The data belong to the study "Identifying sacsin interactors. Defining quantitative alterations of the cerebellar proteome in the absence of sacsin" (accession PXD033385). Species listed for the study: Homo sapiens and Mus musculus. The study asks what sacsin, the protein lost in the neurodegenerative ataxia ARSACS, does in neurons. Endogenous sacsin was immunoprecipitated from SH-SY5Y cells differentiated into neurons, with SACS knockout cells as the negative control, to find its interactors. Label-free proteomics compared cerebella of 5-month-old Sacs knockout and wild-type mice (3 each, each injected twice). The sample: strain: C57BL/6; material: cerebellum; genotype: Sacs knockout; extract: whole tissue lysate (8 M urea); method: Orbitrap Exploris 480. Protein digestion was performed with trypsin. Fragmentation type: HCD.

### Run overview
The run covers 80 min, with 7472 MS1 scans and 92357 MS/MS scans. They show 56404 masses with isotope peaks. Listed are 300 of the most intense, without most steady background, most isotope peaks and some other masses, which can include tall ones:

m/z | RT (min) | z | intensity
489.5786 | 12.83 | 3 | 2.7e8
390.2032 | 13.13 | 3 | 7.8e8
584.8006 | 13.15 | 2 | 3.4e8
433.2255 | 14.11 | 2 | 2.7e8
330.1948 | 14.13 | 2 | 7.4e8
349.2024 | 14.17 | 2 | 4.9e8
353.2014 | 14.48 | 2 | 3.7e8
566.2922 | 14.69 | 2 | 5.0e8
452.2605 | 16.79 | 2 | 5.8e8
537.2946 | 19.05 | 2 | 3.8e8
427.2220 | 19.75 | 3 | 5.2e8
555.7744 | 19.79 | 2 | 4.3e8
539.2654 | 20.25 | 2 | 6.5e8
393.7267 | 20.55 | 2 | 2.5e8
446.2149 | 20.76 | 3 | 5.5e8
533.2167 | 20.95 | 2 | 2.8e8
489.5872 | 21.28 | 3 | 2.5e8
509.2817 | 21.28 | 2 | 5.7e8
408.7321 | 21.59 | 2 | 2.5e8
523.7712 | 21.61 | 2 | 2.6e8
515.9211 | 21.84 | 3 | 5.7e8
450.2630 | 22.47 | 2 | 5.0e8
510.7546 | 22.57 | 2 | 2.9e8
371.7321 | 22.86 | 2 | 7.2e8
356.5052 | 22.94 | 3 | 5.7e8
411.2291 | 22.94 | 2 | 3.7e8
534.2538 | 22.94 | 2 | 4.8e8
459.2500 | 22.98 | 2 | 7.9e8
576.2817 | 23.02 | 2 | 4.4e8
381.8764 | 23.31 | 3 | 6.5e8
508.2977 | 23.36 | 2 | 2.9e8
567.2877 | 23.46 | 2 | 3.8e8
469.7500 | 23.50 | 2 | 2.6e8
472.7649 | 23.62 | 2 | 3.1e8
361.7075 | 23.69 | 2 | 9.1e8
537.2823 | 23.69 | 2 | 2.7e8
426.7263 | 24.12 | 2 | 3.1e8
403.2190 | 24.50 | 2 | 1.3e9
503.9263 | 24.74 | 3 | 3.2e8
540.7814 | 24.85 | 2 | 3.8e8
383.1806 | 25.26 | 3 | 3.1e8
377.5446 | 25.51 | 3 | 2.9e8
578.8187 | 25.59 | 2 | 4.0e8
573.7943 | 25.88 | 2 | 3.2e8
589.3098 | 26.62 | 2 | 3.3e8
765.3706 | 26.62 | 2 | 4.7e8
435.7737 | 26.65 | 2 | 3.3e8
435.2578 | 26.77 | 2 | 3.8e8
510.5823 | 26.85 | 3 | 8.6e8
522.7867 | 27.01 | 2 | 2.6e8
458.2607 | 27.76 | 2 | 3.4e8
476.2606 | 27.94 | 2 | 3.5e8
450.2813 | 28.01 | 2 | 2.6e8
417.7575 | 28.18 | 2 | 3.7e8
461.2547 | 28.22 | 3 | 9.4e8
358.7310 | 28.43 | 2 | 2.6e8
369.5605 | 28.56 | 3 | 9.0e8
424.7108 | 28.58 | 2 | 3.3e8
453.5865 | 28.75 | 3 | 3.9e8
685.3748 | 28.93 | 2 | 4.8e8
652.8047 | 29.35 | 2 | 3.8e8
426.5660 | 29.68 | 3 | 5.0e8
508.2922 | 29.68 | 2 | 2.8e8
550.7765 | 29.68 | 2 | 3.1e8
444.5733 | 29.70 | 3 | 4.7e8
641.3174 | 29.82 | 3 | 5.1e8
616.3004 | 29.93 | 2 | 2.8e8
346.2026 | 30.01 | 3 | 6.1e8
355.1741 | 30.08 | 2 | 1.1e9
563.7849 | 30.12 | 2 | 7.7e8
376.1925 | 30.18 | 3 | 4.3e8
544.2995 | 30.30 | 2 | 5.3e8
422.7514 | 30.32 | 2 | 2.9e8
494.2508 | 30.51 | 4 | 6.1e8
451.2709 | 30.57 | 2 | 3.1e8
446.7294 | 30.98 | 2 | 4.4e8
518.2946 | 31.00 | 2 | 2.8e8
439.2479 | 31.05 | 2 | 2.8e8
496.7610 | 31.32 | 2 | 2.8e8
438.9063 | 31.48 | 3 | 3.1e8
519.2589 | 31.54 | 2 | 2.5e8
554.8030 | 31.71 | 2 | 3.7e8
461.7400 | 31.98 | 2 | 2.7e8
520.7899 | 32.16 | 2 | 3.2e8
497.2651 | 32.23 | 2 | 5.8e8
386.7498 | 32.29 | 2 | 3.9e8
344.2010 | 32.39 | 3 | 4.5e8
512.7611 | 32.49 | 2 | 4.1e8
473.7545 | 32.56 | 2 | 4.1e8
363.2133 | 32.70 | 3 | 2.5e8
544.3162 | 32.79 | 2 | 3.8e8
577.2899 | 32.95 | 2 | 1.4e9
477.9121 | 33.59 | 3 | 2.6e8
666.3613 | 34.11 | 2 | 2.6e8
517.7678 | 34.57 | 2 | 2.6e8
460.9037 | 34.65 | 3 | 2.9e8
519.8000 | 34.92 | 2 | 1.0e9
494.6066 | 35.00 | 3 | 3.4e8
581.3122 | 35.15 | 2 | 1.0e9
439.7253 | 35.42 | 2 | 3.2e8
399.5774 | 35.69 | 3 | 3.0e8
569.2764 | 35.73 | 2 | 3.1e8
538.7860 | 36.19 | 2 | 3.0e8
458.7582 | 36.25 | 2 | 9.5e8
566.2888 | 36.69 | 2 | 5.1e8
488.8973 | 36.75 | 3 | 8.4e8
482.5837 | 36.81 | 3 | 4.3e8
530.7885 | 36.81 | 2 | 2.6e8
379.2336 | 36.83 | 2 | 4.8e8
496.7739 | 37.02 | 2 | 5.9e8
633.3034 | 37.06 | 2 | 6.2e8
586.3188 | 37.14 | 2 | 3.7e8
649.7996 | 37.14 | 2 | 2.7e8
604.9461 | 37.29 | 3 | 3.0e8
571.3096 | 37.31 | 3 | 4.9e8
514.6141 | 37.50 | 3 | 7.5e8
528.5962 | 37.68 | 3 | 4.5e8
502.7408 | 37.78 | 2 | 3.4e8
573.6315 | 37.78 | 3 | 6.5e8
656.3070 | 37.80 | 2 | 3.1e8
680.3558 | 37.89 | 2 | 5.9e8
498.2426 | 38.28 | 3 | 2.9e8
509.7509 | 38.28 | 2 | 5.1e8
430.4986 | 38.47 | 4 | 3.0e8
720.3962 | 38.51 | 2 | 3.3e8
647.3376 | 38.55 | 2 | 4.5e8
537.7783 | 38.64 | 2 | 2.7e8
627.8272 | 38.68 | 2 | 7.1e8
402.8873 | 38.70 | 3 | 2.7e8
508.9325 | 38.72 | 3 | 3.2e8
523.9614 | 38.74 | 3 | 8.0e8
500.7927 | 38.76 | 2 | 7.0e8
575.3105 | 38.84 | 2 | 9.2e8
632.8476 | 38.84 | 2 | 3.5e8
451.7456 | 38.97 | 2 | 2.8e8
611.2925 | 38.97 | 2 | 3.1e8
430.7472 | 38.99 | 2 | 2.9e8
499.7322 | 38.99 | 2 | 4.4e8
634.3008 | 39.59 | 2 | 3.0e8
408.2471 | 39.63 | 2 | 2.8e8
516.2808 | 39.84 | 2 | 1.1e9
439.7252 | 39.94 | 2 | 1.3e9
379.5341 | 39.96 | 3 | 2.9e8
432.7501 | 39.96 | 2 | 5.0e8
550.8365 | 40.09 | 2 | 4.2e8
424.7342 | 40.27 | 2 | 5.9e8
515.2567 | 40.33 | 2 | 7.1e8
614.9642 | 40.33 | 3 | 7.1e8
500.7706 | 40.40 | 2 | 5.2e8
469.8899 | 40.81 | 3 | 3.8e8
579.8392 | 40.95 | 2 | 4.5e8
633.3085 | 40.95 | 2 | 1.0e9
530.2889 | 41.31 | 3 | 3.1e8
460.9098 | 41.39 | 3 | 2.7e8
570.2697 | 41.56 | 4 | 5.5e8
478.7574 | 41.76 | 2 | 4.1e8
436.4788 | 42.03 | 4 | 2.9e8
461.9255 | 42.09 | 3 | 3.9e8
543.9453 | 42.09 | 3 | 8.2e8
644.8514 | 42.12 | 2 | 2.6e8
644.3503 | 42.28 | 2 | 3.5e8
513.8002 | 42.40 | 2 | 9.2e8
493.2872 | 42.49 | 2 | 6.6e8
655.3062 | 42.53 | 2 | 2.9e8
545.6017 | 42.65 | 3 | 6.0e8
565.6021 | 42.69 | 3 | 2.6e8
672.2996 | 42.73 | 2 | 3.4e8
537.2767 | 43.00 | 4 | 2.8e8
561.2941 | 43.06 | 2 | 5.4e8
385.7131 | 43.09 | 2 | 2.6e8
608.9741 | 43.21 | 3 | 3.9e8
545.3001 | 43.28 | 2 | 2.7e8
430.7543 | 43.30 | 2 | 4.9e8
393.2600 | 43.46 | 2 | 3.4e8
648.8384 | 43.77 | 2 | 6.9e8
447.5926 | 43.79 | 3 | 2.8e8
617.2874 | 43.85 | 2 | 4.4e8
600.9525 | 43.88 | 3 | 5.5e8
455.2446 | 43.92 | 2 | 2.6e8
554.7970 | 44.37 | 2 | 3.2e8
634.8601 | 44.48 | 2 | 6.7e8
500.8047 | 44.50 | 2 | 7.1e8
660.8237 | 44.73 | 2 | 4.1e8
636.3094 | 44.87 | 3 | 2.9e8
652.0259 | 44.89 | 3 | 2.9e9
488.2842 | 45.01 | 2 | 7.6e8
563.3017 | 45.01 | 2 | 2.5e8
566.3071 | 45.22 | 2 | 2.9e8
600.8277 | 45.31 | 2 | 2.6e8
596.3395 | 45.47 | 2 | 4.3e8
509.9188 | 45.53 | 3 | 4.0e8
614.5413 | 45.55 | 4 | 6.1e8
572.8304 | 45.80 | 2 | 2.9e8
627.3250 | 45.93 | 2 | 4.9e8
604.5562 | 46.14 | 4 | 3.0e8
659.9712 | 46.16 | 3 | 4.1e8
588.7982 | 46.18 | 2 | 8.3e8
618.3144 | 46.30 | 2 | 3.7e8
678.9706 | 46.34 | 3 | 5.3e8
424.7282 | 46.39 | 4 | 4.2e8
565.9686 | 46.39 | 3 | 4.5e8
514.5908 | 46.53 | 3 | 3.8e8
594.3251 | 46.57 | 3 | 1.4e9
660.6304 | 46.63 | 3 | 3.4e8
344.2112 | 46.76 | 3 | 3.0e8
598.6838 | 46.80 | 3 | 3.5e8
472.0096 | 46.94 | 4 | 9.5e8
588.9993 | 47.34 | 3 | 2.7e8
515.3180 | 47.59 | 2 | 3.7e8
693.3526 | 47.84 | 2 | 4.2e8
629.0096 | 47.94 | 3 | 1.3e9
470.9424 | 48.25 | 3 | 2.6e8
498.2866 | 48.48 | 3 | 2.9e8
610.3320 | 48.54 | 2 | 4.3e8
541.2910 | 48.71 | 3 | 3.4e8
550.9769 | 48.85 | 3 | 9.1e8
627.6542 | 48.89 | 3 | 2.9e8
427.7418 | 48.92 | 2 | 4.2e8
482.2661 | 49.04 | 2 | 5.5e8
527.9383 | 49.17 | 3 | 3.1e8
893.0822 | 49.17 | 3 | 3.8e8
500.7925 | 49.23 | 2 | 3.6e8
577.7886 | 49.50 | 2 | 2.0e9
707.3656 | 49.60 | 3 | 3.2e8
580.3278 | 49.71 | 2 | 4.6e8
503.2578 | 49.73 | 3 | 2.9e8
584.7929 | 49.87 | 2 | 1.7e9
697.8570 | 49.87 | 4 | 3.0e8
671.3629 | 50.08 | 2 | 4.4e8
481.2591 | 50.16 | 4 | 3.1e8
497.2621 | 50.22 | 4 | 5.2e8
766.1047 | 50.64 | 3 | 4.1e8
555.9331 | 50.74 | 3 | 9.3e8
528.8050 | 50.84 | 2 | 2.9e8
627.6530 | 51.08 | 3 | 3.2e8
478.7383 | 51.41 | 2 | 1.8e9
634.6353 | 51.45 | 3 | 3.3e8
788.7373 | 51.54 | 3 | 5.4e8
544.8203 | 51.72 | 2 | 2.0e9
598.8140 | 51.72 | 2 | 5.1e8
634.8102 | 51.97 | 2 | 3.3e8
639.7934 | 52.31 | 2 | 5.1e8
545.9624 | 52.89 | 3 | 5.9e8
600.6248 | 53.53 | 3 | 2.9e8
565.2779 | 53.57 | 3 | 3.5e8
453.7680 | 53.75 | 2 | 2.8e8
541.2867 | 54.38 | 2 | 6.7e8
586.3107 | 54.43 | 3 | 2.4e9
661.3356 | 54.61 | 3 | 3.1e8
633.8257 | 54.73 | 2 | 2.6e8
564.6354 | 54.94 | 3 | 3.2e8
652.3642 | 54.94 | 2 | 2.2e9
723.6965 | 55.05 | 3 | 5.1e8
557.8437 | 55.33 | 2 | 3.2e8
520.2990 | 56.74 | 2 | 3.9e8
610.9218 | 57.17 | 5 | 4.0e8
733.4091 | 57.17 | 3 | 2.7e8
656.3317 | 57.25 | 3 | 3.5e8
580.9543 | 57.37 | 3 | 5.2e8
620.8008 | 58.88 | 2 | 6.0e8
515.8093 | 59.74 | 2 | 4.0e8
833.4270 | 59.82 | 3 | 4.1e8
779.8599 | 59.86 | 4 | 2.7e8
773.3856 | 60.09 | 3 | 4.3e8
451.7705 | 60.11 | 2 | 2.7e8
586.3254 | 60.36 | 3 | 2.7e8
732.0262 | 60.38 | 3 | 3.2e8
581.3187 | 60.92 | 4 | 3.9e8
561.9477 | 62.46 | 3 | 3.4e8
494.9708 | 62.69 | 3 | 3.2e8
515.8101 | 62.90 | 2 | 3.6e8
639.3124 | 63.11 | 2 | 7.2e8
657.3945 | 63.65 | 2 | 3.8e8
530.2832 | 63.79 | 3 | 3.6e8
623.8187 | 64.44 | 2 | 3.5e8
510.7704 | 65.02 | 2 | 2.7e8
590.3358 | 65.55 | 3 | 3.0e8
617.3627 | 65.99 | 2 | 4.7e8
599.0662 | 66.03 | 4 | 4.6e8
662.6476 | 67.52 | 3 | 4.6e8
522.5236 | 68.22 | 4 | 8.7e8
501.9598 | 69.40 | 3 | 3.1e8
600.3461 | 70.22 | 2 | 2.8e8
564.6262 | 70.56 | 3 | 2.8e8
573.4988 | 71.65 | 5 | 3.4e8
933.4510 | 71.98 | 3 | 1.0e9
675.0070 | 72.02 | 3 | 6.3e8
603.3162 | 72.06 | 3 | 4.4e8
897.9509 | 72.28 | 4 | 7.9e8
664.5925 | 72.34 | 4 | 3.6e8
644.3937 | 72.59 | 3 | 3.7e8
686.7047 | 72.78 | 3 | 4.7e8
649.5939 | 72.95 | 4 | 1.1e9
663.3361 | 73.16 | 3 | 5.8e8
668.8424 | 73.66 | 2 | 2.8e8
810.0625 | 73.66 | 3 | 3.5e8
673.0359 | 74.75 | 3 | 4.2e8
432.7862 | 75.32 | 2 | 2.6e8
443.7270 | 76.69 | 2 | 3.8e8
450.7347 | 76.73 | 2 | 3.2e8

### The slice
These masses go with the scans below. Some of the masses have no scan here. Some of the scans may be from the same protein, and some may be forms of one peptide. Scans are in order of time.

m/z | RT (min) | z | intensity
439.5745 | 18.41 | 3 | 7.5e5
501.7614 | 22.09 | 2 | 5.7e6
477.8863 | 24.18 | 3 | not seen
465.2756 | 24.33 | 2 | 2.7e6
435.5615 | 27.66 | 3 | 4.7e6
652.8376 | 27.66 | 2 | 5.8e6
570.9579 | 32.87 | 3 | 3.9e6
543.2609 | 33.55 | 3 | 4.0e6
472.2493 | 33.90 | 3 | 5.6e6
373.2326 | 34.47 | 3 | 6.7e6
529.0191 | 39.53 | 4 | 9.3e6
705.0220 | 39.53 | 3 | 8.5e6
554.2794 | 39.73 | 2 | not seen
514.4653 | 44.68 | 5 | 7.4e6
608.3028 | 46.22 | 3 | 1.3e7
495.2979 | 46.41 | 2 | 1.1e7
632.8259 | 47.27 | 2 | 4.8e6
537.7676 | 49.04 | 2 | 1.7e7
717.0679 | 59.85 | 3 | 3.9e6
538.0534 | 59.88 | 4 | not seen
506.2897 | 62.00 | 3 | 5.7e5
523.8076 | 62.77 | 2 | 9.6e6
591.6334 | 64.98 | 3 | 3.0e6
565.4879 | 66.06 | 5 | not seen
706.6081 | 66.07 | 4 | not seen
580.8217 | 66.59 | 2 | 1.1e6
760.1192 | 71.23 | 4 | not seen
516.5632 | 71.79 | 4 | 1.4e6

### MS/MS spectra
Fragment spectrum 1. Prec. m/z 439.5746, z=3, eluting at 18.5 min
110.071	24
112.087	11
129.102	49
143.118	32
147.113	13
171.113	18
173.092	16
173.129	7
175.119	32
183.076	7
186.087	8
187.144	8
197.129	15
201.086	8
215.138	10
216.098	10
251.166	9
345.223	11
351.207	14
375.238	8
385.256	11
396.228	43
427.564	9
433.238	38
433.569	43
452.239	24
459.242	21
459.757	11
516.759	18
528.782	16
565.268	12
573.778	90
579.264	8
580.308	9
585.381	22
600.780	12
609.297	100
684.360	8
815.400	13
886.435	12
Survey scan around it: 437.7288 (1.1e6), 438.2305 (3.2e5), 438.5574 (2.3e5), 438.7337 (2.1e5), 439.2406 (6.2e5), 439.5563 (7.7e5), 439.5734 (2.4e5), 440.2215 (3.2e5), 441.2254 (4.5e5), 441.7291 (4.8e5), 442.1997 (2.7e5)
Proposed peptide: ELRSEAERLGR via the M+1 peak
Confidence: confident
Protein: Nuclear mitotic apparatus protein 1 (Numa1, E9Q7G0)
Identified fragments: y1 +R at 175.119, y3 +LG at 345.223, y4(2+) +R at 251.166, y6(2+) +AE at 351.207, y8(2+) +SE at 459.242, y10(3+) +LR at 396.228, b7 at 815.400, y9-NH3(2+) at 528.782, a2 at 215.138, p-H2O(3+) at 433.238, p-NH3(3+) at 433.569, Imm-R-NH3 at 112.087

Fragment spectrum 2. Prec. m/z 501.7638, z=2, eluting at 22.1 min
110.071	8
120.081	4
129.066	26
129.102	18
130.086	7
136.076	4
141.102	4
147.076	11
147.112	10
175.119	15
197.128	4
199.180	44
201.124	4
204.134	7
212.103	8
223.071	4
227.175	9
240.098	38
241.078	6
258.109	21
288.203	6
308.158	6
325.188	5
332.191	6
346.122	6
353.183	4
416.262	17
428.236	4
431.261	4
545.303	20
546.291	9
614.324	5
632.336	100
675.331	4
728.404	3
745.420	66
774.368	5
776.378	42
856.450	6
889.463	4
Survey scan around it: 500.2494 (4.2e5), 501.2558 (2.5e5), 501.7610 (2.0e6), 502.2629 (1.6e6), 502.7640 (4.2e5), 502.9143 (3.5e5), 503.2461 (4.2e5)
Proposed peptide: EQISEQLR
Confidence: confident
Protein: Microtubule-actin cross-linking factor 1, isoforms 1/2/3/4 (Macf1, Q9QXZ0)
Identified fragments: y1 +R at 175.119, y2 +L at 288.203, y3 +Q at 416.262, y4 +E at 545.303, y5 +S at 632.336, y6 +I at 745.420, b2 +EQ at 258.109, y5-H2O at 614.324, y5-NH3(2+) at 308.158, y7-NH3 at 856.450, y7-H2O(2+) at 428.236, b2-H2O at 240.098, b2-NH3 at 241.078, b3-H2O at 353.183, IS internal at 201.124
Looks chimeric with: LITEDVQGK/2 at m/z 501.78, with y1 at 147.112, y2 at 204.134, b2 at 227.175, y3 at 332.191, y4 at 431.261, y5 at 546.291, y6 at 675.331, y7 at 776.378, y8 at 889.463

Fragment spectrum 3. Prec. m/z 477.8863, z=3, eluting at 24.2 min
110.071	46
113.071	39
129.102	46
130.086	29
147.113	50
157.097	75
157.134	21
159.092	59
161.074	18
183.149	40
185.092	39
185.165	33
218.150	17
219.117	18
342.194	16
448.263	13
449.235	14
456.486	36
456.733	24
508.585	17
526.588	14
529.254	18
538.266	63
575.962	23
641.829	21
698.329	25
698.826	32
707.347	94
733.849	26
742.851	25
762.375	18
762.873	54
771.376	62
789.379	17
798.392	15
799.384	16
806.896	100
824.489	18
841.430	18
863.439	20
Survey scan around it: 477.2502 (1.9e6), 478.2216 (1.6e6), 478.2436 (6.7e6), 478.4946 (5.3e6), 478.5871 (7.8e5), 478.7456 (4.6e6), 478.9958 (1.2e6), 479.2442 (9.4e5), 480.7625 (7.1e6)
Proposed peptide: GMWSEGNGSHTIR
Confidence: possible
Protein: Staphylococcal nuclease domain-containing protein 1 (Snd1, Q78PY7), if the peptide is right
Identified fragments: y8 at 841.430, y10(2+) +SE at 529.254, a2 at 161.074, Imm-H at 110.071, Imm-W at 159.092

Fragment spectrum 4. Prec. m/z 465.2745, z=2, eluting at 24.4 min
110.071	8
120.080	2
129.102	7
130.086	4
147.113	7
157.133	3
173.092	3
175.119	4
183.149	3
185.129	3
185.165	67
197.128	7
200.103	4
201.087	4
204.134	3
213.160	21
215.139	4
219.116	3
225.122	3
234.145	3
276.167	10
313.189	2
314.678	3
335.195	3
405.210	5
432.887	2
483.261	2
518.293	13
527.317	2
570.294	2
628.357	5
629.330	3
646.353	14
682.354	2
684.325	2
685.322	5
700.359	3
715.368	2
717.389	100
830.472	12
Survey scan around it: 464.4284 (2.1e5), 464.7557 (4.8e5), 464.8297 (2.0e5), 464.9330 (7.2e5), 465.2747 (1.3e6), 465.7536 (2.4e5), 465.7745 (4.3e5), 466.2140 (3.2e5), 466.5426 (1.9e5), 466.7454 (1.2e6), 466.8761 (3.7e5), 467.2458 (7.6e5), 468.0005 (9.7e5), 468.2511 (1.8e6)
Proposed peptide: VIAQLETR
Confidence: confident
Protein: Microtubule-actin cross-linking factor 1, isoforms 1/2/3/4 (Macf1, Q9QXZ0)
Identified fragments: y1 +R at 175.119, y2 +T at 276.167, y3 +E at 405.210, y4 +L at 518.293, y5 +Q at 646.353, y6 +A at 717.389, y7 +I at 830.472, b2 +VI at 213.160, y5-NH3 at 629.330, y5-H2O(2+) at 314.678, y6-NH3 at 700.359, a2 at 185.165, IA-CO internal at 157.133, IA internal at 185.129, AQ internal at 200.103, IAQ internal at 313.189

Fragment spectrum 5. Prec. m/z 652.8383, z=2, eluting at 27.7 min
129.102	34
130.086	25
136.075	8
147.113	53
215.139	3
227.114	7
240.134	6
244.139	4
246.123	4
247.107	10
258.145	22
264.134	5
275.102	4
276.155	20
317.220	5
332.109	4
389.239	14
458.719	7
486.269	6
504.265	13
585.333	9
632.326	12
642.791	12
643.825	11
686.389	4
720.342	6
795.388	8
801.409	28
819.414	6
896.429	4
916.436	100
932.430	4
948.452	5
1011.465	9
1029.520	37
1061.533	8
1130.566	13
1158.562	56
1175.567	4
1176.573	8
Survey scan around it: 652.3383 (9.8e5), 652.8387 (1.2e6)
Proposed peptide: SRLEVTDDLEK
Confidence: confident
Protein: Protein phosphatase 1A (Ppm1a, P49443)
Identified fragments: y1 +K at 147.113, y2 +E at 276.155, y3 +L at 389.239, y4 +D at 504.265, y6 +TD at 720.342, y7 +V at 819.414, y8 +E at 948.452, y9 +L at 1061.533, b2 +SR at 244.139, b4 +LE at 486.269, b5 +V at 585.333, b6 +T at 686.389, b7 +D at 801.409, b8 +D at 916.436, b8(2+) at 458.719, b9 +L at 1029.520, b10 +E at 1158.562, y1-H2O at 129.102, y1-NH3 at 130.086, y2-H2O at 258.145, b2-NH3 at 227.114, a10 at 1130.566, TDD internal at 332.109
Looks chimeric with: QYDTYGEEGLK/2 at m/z 651.80, with y3 at 317.220, y6 at 632.326, y7 at 795.388, y8 at 896.429, y9 at 1011.465

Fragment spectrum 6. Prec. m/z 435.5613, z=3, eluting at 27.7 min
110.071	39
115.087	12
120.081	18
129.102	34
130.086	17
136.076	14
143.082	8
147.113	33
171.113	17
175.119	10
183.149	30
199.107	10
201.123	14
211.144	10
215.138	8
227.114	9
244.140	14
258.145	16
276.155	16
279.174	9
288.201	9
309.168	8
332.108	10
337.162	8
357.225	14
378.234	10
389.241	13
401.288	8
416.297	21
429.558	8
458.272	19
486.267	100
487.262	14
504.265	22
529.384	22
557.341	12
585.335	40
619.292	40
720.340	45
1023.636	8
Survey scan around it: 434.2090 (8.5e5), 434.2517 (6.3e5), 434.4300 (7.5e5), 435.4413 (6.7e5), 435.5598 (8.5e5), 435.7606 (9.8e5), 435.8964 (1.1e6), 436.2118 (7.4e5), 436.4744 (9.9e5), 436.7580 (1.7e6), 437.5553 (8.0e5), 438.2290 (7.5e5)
The same neutral mass as scan 5, at another charge and at about the same time. The peaks in common include scan 5's b2, b4, b5, y1, y2, y3, y4 and y6.
Proposed peptide: SRLEVTDDLEK
Confidence: confident
Protein: Protein phosphatase 1A (Ppm1a, P49443)
Identified fragments: y1 +K at 147.113, y2 +E at 276.155, y3 +L at 389.241, y4 +D at 504.265, y5 +D at 619.292, y6 +T at 720.340, b2 +SR at 244.140, b3 +L at 357.225, b4 +E at 486.267, b5 +V at 585.335, y1-H2O at 129.102, y1-NH3 at 130.086, y2-H2O at 258.145, b2-NH3 at 227.114, a4 at 458.272, a5 at 557.341, p-H2O(3+) at 429.558, VT internal at 201.123, TDD internal at 332.108

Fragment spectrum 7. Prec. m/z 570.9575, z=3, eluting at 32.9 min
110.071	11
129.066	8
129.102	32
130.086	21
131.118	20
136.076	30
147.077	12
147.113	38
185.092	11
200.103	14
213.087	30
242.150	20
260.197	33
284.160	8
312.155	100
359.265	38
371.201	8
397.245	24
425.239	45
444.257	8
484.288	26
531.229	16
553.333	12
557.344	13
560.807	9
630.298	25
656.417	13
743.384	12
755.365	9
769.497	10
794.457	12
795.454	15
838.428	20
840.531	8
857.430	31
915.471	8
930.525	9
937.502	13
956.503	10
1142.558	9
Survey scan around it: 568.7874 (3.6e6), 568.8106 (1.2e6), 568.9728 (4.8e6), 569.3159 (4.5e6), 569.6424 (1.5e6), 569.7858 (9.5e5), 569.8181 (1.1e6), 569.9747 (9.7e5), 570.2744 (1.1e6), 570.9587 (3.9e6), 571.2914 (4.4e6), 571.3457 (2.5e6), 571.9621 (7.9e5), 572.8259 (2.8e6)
Proposed peptide: LQAQQDAVNIVC[+57.0215]HSK
Confidence: confident
Protein: 26S proteasome non-ATPase regulatory subunit 4 (Psmd4, O35226)
Identified fragments: y1 +K at 147.113, y3 +HS at 371.201, y4 +C[+57.0215] at 531.229, y5 +V at 630.298, y6 +I at 743.384, y7 +N at 857.430, y8 +V at 956.503, y10 +DA at 1142.558, b2 +LQ at 242.150, b7 at 755.365, y1-H2O at 129.102, y1-NH3 at 130.086, Imm-H at 110.071

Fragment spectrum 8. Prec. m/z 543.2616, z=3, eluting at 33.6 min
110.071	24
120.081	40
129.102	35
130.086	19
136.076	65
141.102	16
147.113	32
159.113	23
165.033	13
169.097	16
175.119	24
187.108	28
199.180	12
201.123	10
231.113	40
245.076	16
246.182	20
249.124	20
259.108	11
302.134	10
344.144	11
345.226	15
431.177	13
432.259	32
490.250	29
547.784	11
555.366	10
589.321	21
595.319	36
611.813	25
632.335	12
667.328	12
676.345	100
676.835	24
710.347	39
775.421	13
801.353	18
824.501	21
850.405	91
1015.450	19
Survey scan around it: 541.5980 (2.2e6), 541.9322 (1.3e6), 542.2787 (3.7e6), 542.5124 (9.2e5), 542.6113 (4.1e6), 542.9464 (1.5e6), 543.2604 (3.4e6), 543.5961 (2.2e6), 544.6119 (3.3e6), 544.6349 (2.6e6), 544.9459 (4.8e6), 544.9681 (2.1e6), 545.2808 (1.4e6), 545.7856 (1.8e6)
Proposed peptide: EFEQREVDYSGLR
Confidence: confident
Protein: Protein CDV3 (Cdv3, Q4VAA2)
Identified fragments: y1 +R at 175.119, y3 +GL at 345.226, y4 +S at 432.259, y5 +Y at 595.319, y6 +D at 710.347, y9(2+) +REV at 547.784, y10(2+) +Q at 611.813, y11-H2O(2+) at 667.328, b2-H2O at 259.108, b6-H2O at 801.353, b8-H2O at 1015.450, a2 at 249.124, EVD internal at 344.144, Imm-F at 120.081, Imm-Y at 136.076
Looks chimeric with: GGIRYSTDVSVDEVK/3 at m/z 542.28, with y1 at 147.113, y2 at 246.182, y4 at 490.250, y5 at 589.321, y7 at 775.421, b8 at 850.405

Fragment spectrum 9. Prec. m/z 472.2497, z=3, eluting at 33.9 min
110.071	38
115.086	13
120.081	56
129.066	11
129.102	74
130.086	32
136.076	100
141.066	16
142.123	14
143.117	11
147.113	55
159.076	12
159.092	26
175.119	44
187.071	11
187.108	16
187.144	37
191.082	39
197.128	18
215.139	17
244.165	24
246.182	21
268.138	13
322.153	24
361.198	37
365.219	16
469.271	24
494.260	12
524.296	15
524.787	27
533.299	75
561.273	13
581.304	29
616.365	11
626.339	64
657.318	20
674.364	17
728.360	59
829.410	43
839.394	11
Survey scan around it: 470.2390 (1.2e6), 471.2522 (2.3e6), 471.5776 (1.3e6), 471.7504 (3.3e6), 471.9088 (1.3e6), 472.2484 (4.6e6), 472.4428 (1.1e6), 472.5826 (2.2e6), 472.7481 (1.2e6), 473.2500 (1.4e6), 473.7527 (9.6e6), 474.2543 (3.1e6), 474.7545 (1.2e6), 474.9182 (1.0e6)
Proposed peptide: YWQIQLDRHR
Confidence: probable
Protein: Regulator of G-protein signaling 7 (Rgs7, O54829)
Identified fragments: y1 +R at 175.119, y7(2+) at 469.271, y8(2+) +Q at 533.299, y9(2+) +W at 626.339, y8-H2O(2+) at 524.296, y8-NH3(2+) at 524.787, a2 at 322.153, Imm-H at 110.071, Imm-Y at 136.076, Imm-W at 159.092

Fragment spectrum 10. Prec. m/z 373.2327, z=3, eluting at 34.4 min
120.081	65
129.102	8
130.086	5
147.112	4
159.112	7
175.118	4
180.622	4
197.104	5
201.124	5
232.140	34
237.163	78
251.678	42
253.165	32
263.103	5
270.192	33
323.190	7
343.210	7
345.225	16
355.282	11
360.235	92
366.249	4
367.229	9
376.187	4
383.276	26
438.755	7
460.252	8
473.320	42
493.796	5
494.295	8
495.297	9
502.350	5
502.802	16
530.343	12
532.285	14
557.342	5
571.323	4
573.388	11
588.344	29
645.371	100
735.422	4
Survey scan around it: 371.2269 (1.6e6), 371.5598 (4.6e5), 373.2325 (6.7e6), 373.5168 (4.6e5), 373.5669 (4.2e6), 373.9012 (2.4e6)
Proposed peptide: IRIFDLGRK
Confidence: confident
Protein: Large ribosomal subunit protein uL16 (Rpl10, Q6ZWV3) (or a close relative)
Identified fragments: y1 +K at 147.112, y3 +GR at 360.235, y3(2+) at 180.622, y4 +L at 473.320, y4(2+) at 237.163, y5 +D at 588.344, y6 +F at 735.422, y8(2+) +RI at 502.802, b2 +IR at 270.192, b3 +I at 383.276, b4 +F at 530.343, b5 +D at 645.371, b5(2+) at 323.190, y1-H2O at 129.102, y1-NH3 at 130.086, y3-NH3 at 343.210, y5-NH3 at 571.323, y8-H2O(2+) at 493.796, y8-NH3(2+) at 494.295, b2-NH3 at 253.165, b3-NH3 at 366.249, a3 at 355.282, a4 at 502.350, p-H2O(3+) at 367.229, FD internal at 263.103, IFD internal at 376.187, RIFD internal at 532.285, Imm-F at 120.081

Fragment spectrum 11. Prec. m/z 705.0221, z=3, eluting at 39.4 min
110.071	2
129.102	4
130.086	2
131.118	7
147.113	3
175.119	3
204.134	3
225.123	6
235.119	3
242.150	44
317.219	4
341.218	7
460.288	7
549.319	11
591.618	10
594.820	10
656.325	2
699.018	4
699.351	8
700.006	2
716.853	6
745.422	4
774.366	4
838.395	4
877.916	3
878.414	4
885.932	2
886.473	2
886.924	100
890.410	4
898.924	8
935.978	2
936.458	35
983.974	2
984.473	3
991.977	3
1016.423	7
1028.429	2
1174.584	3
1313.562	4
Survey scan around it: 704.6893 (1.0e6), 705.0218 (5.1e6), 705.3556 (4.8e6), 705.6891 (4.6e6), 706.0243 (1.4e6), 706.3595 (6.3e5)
Proposed peptide: IQVPQDEDARTDAVDSVVR
Confidence: confident
Protein: Staphylococcal nuclease domain-containing protein 1 (Snd1, Q78PY7)
Identified fragments: y1 +R at 175.119, y4 +SVV at 460.288, y7 +AVD at 745.422, y11(2+) at 594.820, y13(2+) +ED at 716.853, y14(2+) +D at 774.366, y15(2+) +Q at 838.395, y16(2+) +P at 886.924, y16(3+) at 591.618, y17(2+) +V at 936.458, b2 +IQ at 242.150, b3 +V at 341.218, y16-H2O(2+) at 877.916, y16-NH3(2+) at 878.414, y18-NH3(2+) at 991.977, b2-NH3 at 225.123, p-H2O(3+) at 699.018, p-NH3(3+) at 699.351

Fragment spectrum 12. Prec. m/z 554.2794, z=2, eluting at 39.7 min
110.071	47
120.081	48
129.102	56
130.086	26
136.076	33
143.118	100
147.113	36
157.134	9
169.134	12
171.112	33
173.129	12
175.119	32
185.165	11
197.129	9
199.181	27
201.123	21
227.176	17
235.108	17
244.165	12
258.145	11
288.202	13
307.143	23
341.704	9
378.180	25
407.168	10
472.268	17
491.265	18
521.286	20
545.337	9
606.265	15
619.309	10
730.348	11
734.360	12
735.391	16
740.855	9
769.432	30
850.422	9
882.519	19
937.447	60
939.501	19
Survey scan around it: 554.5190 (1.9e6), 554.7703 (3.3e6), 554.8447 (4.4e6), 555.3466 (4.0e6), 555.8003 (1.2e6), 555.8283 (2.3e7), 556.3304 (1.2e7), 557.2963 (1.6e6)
Proposed peptide: AVSDMLIAC[+57.0215]K
Confidence: confident
Protein: Talin-2 (Tln2, Q71LX4)
Identified fragments: y1 +K at 147.113, y2 +C[+57.0215] at 307.143, y3 +A at 378.180, y4 +I at 491.265, y6 +ML at 735.391, y7 +D at 850.422, y8 +S at 937.447, b2 +AV at 171.112, b3 +S at 258.145, y1-H2O at 129.102, y1-NH3 at 130.086, a2 at 143.118

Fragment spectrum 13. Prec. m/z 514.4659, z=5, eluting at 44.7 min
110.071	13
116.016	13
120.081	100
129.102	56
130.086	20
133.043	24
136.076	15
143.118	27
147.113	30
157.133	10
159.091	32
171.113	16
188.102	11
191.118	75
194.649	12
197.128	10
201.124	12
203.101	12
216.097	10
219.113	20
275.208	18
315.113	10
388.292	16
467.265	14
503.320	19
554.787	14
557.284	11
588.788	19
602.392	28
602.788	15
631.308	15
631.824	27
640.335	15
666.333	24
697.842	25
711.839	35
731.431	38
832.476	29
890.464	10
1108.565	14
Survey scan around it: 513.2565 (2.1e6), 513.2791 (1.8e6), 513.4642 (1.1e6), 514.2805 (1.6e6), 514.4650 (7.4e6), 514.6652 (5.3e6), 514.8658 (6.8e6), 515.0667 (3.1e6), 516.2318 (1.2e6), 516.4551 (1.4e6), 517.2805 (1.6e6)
Proposed peptide: AFWDVHRPVPGC[+57.0215]VNTTEVDIKK
Confidence: confident
Protein: Regulator of G-protein signaling 7 (Rgs7, O54829)
Identified fragments: y1 +K at 147.113, y2 +K at 275.208, y3 +I at 388.292, y3(2+) at 194.649, y4 +D at 503.320, y5 +V at 602.392, y6 +E at 731.431, y7 +T at 832.476, y8(2+) +T at 467.265, b2 +AF at 219.113, b9 at 1108.565, b9(2+) at 554.787, b11(2+) +PG at 631.824, b12(2+) +C[+57.0215] at 711.839, y1-H2O at 129.102, y1-NH3 at 130.086, a2 at 191.118, NT-CO internal at 188.102, PV internal at 197.128, TT internal at 203.101, NT internal at 216.097, PGC[+57.0215] internal at 315.113, Imm-H at 110.071, Imm-F at 120.081, Imm-C(cam) at 133.043, Imm-W at 159.091

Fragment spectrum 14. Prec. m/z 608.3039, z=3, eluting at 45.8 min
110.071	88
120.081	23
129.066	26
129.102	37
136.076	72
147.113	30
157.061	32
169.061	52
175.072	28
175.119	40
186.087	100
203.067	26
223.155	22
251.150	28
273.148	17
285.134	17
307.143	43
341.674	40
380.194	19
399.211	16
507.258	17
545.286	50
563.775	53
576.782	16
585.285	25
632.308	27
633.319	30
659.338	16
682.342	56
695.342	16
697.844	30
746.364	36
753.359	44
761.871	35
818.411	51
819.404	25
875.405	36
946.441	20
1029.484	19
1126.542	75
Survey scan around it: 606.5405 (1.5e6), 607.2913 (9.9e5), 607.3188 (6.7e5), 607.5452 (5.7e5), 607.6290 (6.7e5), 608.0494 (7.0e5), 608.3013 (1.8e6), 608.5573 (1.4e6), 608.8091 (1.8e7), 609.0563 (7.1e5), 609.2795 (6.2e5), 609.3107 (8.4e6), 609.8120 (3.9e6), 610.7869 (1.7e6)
Proposed peptide: GQLQELSTRWDTVC[+57.0215]K via the M+2 peak
Confidence: confident
Protein: Microtubule-actin cross-linking factor 1, isoforms 1/2/3/4 (Macf1, Q9QXZ0)
Identified fragments: y1 +K at 147.113, y2 +C[+57.0215] at 307.143, y4 +TV at 507.258, y9(2+) at 576.782, y10(2+) +L at 633.319, y11(2+) +E at 697.844, y12(2+) +Q at 761.871, y13(2+) +L at 818.411, b2 +GQ at 186.087, y1-H2O at 129.102, y12-NH3(2+) at 753.359, b2-NH3 at 169.061

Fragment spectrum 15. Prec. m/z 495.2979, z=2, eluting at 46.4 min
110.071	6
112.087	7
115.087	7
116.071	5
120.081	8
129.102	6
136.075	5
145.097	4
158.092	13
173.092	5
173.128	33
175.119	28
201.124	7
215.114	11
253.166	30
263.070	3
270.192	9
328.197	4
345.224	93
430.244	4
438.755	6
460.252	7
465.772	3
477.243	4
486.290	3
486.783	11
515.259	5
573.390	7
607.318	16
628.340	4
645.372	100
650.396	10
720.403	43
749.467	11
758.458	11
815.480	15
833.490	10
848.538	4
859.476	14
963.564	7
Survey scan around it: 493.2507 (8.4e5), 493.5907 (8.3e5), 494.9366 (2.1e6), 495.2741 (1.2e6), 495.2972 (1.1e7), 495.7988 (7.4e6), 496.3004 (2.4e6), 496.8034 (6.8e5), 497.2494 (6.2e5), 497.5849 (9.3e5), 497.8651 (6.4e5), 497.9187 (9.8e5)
Compared with scan 10, this peptide measures about 128.10 Da lighter. The peaks in common include that scan's b2 and b5. Moved by the same mass, divided by the ion's charge: that scan's y4 to 345.224 (y3 here), y5 to 460.252 (y4 here), y6 to 607.318 (y5 here), y8(2+) to 438.755 (y7(2+) here).
Proposed peptide: IRIFDLGR
Confidence: confident
Protein: Large ribosomal subunit protein uL16 (Rpl10, Q6ZWV3) (or a close relative)
Identified fragments: y1 +R at 175.119, y3 +LG at 345.224, y4 +D at 460.252, y5 +F at 607.318, y6 +I at 720.403, y7(2+) +R at 438.755, b2 +IR at 270.192, b5 +IFD at 645.372, b6 +L at 758.458, b7 +G at 815.480, y1-NH3 at 158.092, y2-NH3 at 215.114, y3-NH3 at 328.197, y7-NH3 at 859.476, y7-NH3(2+) at 430.244, b2-NH3 at 253.166, b5-NH3 at 628.340, p-H2O(2+) at 486.290, p-NH3(2+) at 486.783, Imm-R-NH3 at 112.087, Imm-F at 120.081
Looks chimeric with: TVTAM[+15.9949]DVVYALKR/3 at m/z 494.94, with b2 at 201.124, y5 at 650.396, y6 at 749.467, y7 at 848.538, y8 at 963.564

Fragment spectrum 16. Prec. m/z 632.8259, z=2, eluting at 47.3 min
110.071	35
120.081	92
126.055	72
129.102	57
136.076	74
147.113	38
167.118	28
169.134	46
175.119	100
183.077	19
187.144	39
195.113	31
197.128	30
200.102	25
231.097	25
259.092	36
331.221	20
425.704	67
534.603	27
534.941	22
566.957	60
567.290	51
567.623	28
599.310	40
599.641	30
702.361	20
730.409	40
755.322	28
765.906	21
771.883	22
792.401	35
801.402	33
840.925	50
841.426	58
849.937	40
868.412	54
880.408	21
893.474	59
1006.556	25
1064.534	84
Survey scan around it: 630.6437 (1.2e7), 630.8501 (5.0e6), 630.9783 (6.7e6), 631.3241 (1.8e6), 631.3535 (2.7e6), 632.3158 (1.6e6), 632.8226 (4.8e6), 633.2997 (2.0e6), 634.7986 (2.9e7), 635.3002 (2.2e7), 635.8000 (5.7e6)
Proposed peptide: EEIYNQLLDK
Confidence: probable
Protein: Microtubule-actin cross-linking factor 1, isoforms 1/2/3/4 (Macf1, Q9QXZ0)
Identified fragments: y1 +K at 147.113, y6 at 730.409, y7 +Y at 893.474, y8 +I at 1006.556, b2 +EE at 259.092, y1-H2O at 129.102, a2 at 231.097, Imm-Y at 136.076

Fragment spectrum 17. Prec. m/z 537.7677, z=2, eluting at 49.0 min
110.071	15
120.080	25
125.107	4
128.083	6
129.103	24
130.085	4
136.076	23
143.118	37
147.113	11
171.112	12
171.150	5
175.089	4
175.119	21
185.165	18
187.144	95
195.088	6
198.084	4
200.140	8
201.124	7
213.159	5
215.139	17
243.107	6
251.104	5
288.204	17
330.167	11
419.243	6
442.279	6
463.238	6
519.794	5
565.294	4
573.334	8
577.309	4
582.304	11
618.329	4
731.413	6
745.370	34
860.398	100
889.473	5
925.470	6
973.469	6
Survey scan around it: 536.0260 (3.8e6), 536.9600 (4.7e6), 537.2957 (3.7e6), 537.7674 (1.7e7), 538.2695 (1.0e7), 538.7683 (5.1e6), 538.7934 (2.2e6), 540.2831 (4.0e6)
Proposed peptide: TLDYYMLR
Confidence: confident
Protein: Talin-2 (Tln2, Q71LX4)
Identified fragments: y1 +R at 175.119, y2 +L at 288.204, y3 +M at 419.243, y4 +Y at 582.304, y5 +Y at 745.370, y6 +D at 860.398, b2 +TL at 215.139, b3 +D at 330.167, a2 at 187.144, Imm-Y at 136.076

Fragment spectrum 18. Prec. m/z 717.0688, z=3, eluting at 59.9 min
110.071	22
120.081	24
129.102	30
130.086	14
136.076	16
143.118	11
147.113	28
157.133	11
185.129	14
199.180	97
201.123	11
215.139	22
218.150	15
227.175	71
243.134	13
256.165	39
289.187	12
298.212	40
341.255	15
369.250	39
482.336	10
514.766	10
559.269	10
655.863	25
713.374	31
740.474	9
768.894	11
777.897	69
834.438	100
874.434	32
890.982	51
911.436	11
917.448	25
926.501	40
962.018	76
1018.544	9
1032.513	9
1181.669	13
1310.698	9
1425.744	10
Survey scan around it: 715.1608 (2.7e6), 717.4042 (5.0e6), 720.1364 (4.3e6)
Proposed peptide: LLAALLEDEGGNGRPLLQAAK
Confidence: confident
Protein: Talin-1 (Tln1, P26039)
Identified fragments: y1 +K at 147.113, y2 +A at 218.150, y3 +A at 289.187, y12 at 1181.669, y13(2+) +E at 655.863, y14 +D at 1425.744, y14(2+) at 713.374, y15(2+) +E at 777.897, y16(2+) +L at 834.438, y17(2+) +L at 890.982, y18(2+) +A at 926.501, y19(2+) +A at 962.018, b2 +LL at 227.175, b3 +A at 298.212, b4 +A at 369.250, b5 +L at 482.336, y1-H2O at 129.102, y1-NH3 at 130.086, y2-NH3 at 201.123, y15-H2O(2+) at 768.894, a2 at 199.180, a4 at 341.255, LA-CO internal at 157.133, LA internal at 185.129, LE-CO internal at 215.139, LE internal at 243.134, LAA internal at 256.165

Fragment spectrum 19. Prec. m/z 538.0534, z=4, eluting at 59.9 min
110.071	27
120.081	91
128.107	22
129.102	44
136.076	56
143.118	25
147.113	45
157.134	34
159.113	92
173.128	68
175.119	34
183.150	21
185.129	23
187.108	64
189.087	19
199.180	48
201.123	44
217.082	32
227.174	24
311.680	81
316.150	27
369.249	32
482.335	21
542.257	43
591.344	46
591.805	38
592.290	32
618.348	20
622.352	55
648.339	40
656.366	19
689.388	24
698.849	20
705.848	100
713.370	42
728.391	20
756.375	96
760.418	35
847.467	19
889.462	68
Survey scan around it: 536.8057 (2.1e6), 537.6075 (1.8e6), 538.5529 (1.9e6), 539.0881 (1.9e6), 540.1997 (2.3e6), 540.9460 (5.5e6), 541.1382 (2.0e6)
The same neutral mass as scan 18, at another charge and at about the same time. Shared peaks include scan 18's b2, b4, b5, y1 and y14(2+).
Proposed peptide: LLAALLEDEGGNGRPLLQAAK
Confidence: probable
Protein: Talin-1 (Tln1, P26039)
Identified fragments: y1 +K at 147.113, y12(2+) at 591.344, y14(2+) +DE at 713.370, b2 +LL at 227.174, b4 +AA at 369.249, b5 +L at 482.335, y1-H2O at 129.102, y2-NH3 at 201.123, a2 at 199.180

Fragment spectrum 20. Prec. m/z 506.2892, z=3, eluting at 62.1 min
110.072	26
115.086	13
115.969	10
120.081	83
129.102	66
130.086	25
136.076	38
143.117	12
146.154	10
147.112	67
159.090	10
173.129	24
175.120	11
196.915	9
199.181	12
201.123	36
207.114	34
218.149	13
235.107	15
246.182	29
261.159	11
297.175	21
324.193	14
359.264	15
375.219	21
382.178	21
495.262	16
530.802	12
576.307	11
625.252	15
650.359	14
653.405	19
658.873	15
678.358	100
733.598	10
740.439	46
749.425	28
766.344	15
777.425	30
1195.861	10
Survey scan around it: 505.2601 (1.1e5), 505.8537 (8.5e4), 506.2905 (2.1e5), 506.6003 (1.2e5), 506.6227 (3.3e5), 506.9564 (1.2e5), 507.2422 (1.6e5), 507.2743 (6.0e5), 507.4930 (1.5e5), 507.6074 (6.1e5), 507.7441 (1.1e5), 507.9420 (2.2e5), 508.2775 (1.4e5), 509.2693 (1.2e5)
Proposed peptide: SLRTYGVSFFLVK
Confidence: confident
Protein: Talin-2 (Tln2, Q71LX4)
Identified fragments: y1 +K at 147.112, y2 +V at 246.182, y3 +L at 359.264, y5 +FF at 653.405, y6 +S at 740.439, y11(2+) at 658.873, b2 +SL at 201.123, b6 at 678.358, b7 +V at 777.425, y1-H2O at 129.102, y1-NH3 at 130.086, y11-NH3(2+) at 650.359, a2 at 173.129, SF-CO internal at 207.114, SF internal at 235.107, FL internal at 261.159, SFF internal at 382.178, SFFL internal at 495.262, Imm-F at 120.081, Imm-Y at 136.076

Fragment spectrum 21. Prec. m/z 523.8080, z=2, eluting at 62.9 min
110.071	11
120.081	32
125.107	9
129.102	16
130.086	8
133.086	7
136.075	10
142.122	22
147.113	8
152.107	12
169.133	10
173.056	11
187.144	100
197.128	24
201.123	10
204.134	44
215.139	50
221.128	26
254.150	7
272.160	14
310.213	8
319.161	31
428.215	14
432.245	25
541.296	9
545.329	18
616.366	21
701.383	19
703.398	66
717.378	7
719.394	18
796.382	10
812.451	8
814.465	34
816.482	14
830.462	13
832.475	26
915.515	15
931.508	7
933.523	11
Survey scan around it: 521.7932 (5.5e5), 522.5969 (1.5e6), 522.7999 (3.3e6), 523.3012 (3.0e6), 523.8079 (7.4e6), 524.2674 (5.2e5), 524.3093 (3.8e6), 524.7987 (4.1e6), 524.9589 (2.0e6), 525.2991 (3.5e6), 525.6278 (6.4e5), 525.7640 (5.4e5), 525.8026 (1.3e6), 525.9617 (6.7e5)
Proposed peptide: LTGTLGSLSVV
Confidence: likely
Protein: Microtubule-actin cross-linking factor 1, isoforms 1/2/3/4 (Macf1, Q9QXZ0), if the peptide is right
Identified fragments: y9 at 832.475, y10 +T at 933.523, b2 +LT at 215.139, b3 +G at 272.160, b9 at 830.462, y9-H2O at 814.465, y10-H2O at 915.515, b2-H2O at 197.128, b3-H2O at 254.150, b9-H2O at 812.451, a2 at 187.144

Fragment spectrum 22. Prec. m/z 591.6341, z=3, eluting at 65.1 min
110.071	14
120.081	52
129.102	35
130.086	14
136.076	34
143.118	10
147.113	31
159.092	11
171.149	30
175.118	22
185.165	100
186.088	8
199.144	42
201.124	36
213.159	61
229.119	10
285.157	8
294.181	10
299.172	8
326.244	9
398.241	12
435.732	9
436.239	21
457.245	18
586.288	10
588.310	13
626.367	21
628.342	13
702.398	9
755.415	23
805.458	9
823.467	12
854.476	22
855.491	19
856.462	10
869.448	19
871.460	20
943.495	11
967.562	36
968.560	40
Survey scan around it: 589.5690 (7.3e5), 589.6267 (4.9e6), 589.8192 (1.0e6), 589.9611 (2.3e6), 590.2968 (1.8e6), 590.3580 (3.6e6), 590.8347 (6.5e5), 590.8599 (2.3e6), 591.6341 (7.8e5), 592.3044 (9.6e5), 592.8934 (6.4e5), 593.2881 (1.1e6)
Proposed peptide: QELSQMLSETPPVWK
Confidence: probable
Protein: Calcium uptake protein 3, mitochondrial (Micu3, Q9CTY5)
Identified fragments: y1 +K at 147.113, y5 at 626.367, y7 +ET at 856.462, y8 +S at 943.495, b5 at 586.288, y1-H2O at 129.102, y1-NH3 at 130.086, Imm-W at 159.092

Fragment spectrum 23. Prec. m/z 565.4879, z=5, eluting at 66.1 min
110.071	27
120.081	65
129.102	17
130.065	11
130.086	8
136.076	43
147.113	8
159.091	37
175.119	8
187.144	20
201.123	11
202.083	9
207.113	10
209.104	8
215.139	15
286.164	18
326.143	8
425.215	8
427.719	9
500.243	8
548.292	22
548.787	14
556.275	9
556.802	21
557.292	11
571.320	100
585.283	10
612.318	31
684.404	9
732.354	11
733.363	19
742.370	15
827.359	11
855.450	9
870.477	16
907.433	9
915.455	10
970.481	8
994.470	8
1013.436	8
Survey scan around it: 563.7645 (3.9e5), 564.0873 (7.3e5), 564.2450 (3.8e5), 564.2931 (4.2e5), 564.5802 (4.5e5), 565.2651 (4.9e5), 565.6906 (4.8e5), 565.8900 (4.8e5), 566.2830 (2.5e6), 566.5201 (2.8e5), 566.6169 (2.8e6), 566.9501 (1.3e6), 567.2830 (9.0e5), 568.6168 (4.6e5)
Proposed peptide: VREFANHLQQLQGAFNDLIEEHSK
Confidence: probable
Protein: Nuclear mitotic apparatus protein 1 (Numa1, E9Q7G0)
Identified fragments: y1 +K at 147.113, y4 +EHS at 500.243, y6 +IE at 742.370, y7 +L at 855.450, y8 +D at 970.481, b7(2+) at 427.719, b9(2+) +LQ at 548.292, b10(2+) +Q at 612.318, y1-H2O at 129.102, y1-NH3 at 130.086, b2-NH3(2+) at 120.081, Imm-H at 110.071
Looks chimeric with: NSSYFVEWIPNNVK/3 at m/z 566.28, with b2 at 202.083, y5 at 571.320, y6 at 684.404, b7 at 827.359, y7 at 870.477, b8 at 1013.436

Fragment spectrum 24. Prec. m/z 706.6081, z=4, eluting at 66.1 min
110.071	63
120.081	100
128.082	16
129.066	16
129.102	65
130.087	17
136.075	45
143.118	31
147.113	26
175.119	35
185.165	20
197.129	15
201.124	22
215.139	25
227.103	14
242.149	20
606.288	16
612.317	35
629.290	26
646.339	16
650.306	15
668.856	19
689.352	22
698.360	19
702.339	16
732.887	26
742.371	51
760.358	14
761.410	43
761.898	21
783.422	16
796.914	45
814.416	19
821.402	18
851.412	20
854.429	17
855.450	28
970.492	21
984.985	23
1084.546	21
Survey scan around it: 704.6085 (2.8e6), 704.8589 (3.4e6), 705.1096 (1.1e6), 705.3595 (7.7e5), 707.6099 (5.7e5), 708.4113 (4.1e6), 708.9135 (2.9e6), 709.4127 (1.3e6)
Same neutral mass as scan 23, in a different charge state and at about the same time. Recurring here: scan 23's b10(2+), y1, y6, y7 and y8.
Proposed peptide: VREFANHLQQLQGAFNDLIEEHSK
Confidence: confident
Protein: Nuclear mitotic apparatus protein 1 (Numa1, E9Q7G0)
Identified fragments: y1 +K at 147.113, y5 at 629.290, y6 +I at 742.371, y7 +L at 855.450, y8 +D at 970.492, y9 +N at 1084.546, b7 at 854.429, b10(2+) +LQQ at 612.317, b11(2+) +L at 668.856, b12(2+) +Q at 732.887, b13(2+) +G at 761.410, b14(2+) +A at 796.914, b17(2+) +FND at 984.985, y1-H2O at 129.102, y1-NH3 at 130.087, b2-NH3(2+) at 120.081, GA internal at 129.066, LQ internal at 242.149, Imm-H at 110.071

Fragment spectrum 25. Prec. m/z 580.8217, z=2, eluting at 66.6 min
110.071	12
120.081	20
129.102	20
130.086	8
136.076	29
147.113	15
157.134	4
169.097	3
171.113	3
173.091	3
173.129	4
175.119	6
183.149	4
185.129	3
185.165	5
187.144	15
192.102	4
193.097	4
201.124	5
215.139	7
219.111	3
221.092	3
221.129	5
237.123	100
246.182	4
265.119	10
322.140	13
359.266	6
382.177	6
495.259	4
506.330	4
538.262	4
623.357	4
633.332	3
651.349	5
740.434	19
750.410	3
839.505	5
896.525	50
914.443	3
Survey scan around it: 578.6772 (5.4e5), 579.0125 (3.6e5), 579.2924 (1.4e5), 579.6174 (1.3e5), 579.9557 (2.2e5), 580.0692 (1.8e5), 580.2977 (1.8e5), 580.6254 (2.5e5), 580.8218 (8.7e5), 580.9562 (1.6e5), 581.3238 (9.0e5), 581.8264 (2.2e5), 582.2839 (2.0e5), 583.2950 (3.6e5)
Against scan 20, this peptide measures about 356.22 Da lighter. Shared peaks include that scan's y1, y2, y3 and y6. Moved by the same mass: that scan's b6 to 322.140 (b3 here).
Proposed peptide: TYGVSFFLVK
Confidence: confident
Protein: Talin-2 (Tln2, Q71LX4) (or a close relative)
Identified fragments: y1 +K at 147.113, y2 +V at 246.182, y3 +L at 359.266, y4 +F at 506.330, y6 +SF at 740.434, y7 +V at 839.505, y8 +G at 896.525, b2 +TY at 265.119, b3 +G at 322.140, y1-H2O at 129.102, y1-NH3 at 130.086, a2 at 237.123, YG-CO internal at 193.097, YG internal at 221.092, SFF internal at 382.177, SFFL internal at 495.259, Imm-F at 120.081, Imm-Y at 136.076

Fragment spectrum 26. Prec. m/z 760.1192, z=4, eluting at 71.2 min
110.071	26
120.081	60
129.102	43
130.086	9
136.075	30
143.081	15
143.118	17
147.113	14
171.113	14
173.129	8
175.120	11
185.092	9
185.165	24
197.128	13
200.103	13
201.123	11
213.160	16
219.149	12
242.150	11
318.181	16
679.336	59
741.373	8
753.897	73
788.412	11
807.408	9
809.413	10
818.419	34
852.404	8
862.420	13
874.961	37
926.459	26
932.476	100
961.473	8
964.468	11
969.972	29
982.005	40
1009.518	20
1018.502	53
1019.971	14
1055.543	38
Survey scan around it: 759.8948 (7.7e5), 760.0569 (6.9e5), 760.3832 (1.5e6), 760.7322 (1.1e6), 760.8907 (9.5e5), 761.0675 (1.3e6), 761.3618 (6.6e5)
Proposed peptide: VLAQATSDLVNAMRSDAEAEIDMENSKK via the M+1 peak
Confidence: possible
Protein: Talin-2 (Tln2, Q71LX4), if the peptide is right
Identified fragments: y1 +K at 147.113, y8 at 964.468, y18(2+) at 1019.971, b2 +VL at 213.160, y1-H2O at 129.102, y1-NH3 at 130.086, a2 at 185.165

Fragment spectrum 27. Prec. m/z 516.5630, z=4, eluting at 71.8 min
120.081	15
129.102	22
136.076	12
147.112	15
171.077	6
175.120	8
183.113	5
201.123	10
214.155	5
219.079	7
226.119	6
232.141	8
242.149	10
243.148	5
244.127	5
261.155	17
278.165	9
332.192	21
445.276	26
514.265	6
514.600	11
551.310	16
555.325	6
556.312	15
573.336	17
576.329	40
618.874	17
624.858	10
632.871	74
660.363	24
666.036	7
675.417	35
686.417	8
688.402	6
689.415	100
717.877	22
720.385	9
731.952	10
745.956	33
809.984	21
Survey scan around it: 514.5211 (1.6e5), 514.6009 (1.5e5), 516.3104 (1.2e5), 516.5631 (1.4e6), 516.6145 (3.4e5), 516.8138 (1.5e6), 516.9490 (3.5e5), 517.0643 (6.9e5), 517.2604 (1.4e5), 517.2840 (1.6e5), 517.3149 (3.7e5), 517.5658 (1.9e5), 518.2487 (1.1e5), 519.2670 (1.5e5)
Proposed peptide: SLRPAVERLELLLQIANK
Confidence: confident
Protein: Microtubule-actin cross-linking factor 1, isoforms 1/2/3/4 (Macf1, Q9QXZ0)
Identified fragments: y1 +K at 147.112, y2 +N at 261.155, y3 +A at 332.192, y4 +I at 445.276, y5 +Q at 573.336, y6 +L at 686.417, b2 +SL at 201.123, b10(2+) at 576.329, b11(2+) +L at 632.871, b12(2+) +L at 689.415, b13(2+) +L at 745.956, b14(2+) +Q at 809.984, y1-H2O at 129.102, y2-NH3 at 244.127, y5-NH3 at 556.312, b2-H2O at 183.113, LQ-CO internal at 214.155, LQ internal at 242.149

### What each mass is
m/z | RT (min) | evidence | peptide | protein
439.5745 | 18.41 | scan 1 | ELRSEAERLGR via the M+1 peak | Numa1
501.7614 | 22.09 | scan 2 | EQISEQLR | Macf1
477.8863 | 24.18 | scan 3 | GMWSEGNGSHTIR (uncertain) | Snd1, if the peptide is right
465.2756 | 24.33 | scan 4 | VIAQLETR | Macf1
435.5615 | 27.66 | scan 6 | SRLEVTDDLEK | Ppm1a
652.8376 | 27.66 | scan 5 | SRLEVTDDLEK | Ppm1a
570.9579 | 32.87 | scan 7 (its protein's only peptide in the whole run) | LQAQQDAVNIVC[+57.0215]HSK | Psmd4 (rests on one peptide)
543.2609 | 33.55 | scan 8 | EFEQREVDYSGLR | Cdv3
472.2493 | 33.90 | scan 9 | YWQIQLDRHR | Rgs7
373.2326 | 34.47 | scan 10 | IRIFDLGRK | Rpl10 (or a close relative)
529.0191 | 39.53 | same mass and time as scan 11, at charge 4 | IQVPQDEDARTDAVDSVVR | Snd1
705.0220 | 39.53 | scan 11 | IQVPQDEDARTDAVDSVVR | Snd1
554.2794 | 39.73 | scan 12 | AVSDMLIAC[+57.0215]K | Tln2
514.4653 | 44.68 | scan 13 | AFWDVHRPVPGC[+57.0215]VNTTEVDIKK | Rgs7
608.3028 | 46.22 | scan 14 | GQLQELSTRWDTVC[+57.0215]K via the M+2 peak | Macf1
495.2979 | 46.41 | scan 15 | IRIFDLGR | Rpl10 (or a close relative)
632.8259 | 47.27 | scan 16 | EEIYNQLLDK | Macf1
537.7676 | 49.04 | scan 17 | TLDYYMLR | Tln2
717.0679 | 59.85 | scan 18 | LLAALLEDEGGNGRPLLQAAK | Tln1
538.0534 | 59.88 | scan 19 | LLAALLEDEGGNGRPLLQAAK | Tln1
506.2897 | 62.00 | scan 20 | SLRTYGVSFFLVK | Tln2
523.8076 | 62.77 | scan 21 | LTGTLGSLSVV (uncertain) | Macf1, if the peptide is right
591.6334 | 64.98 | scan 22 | QELSQMLSETPPVWK | Micu3
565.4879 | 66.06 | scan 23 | VREFANHLQQLQGAFNDLIEEHSK | Numa1
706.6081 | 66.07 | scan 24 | VREFANHLQQLQGAFNDLIEEHSK | Numa1
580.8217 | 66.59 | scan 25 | TYGVSFFLVK | Tln2 (or a close relative)
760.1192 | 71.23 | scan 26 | VLAQATSDLVNAMRSDAEAEIDMENSKK via the M+1 peak (uncertain) | Tln2, if the peptide is right
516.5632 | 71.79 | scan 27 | SLRPAVERLELLLQIANK | Macf1

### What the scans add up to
- Scans 1, 23 and 24: 2 peptides of Nuclear mitotic apparatus protein 1 (Numa1, E9Q7G0). These scans cover residues 325-348 and 1629-1639 of its 2094 residues.
- Scans 2, 4, 14, 16 and 27: 5 peptides of Microtubule-actin cross-linking factor 1, isoforms 1/2/3/4 (Macf1, Q9QXZ0). These scans cover residues 418-435, 1259-1266, 1505-1512, 6342-6351 and 6697-6711 of its 7354 residues. Scan 21 may belong here too.
- Scans 9 and 13: 2 peptides of Regulator of G-protein signaling 7 (Rgs7, O54829). These scans cover residues 195-216 and 264-273 of its 469 residues.
- Scans 10 and 15: 2 peptides of Large ribosomal subunit protein uL16 (Rpl10, Q6ZWV3). These scans cover residues 31-39 of its 214 residues. Each could also come from a close relative.
- Scans 12, 17, 20 and 25: 4 peptides of Talin-2 (Tln2, Q71LX4). These scans cover residues 69-76, 307-319 and 2123-2132 of its 2375 residues. 1 of the peptides could also come from a close relative. Scan 26 may belong here too.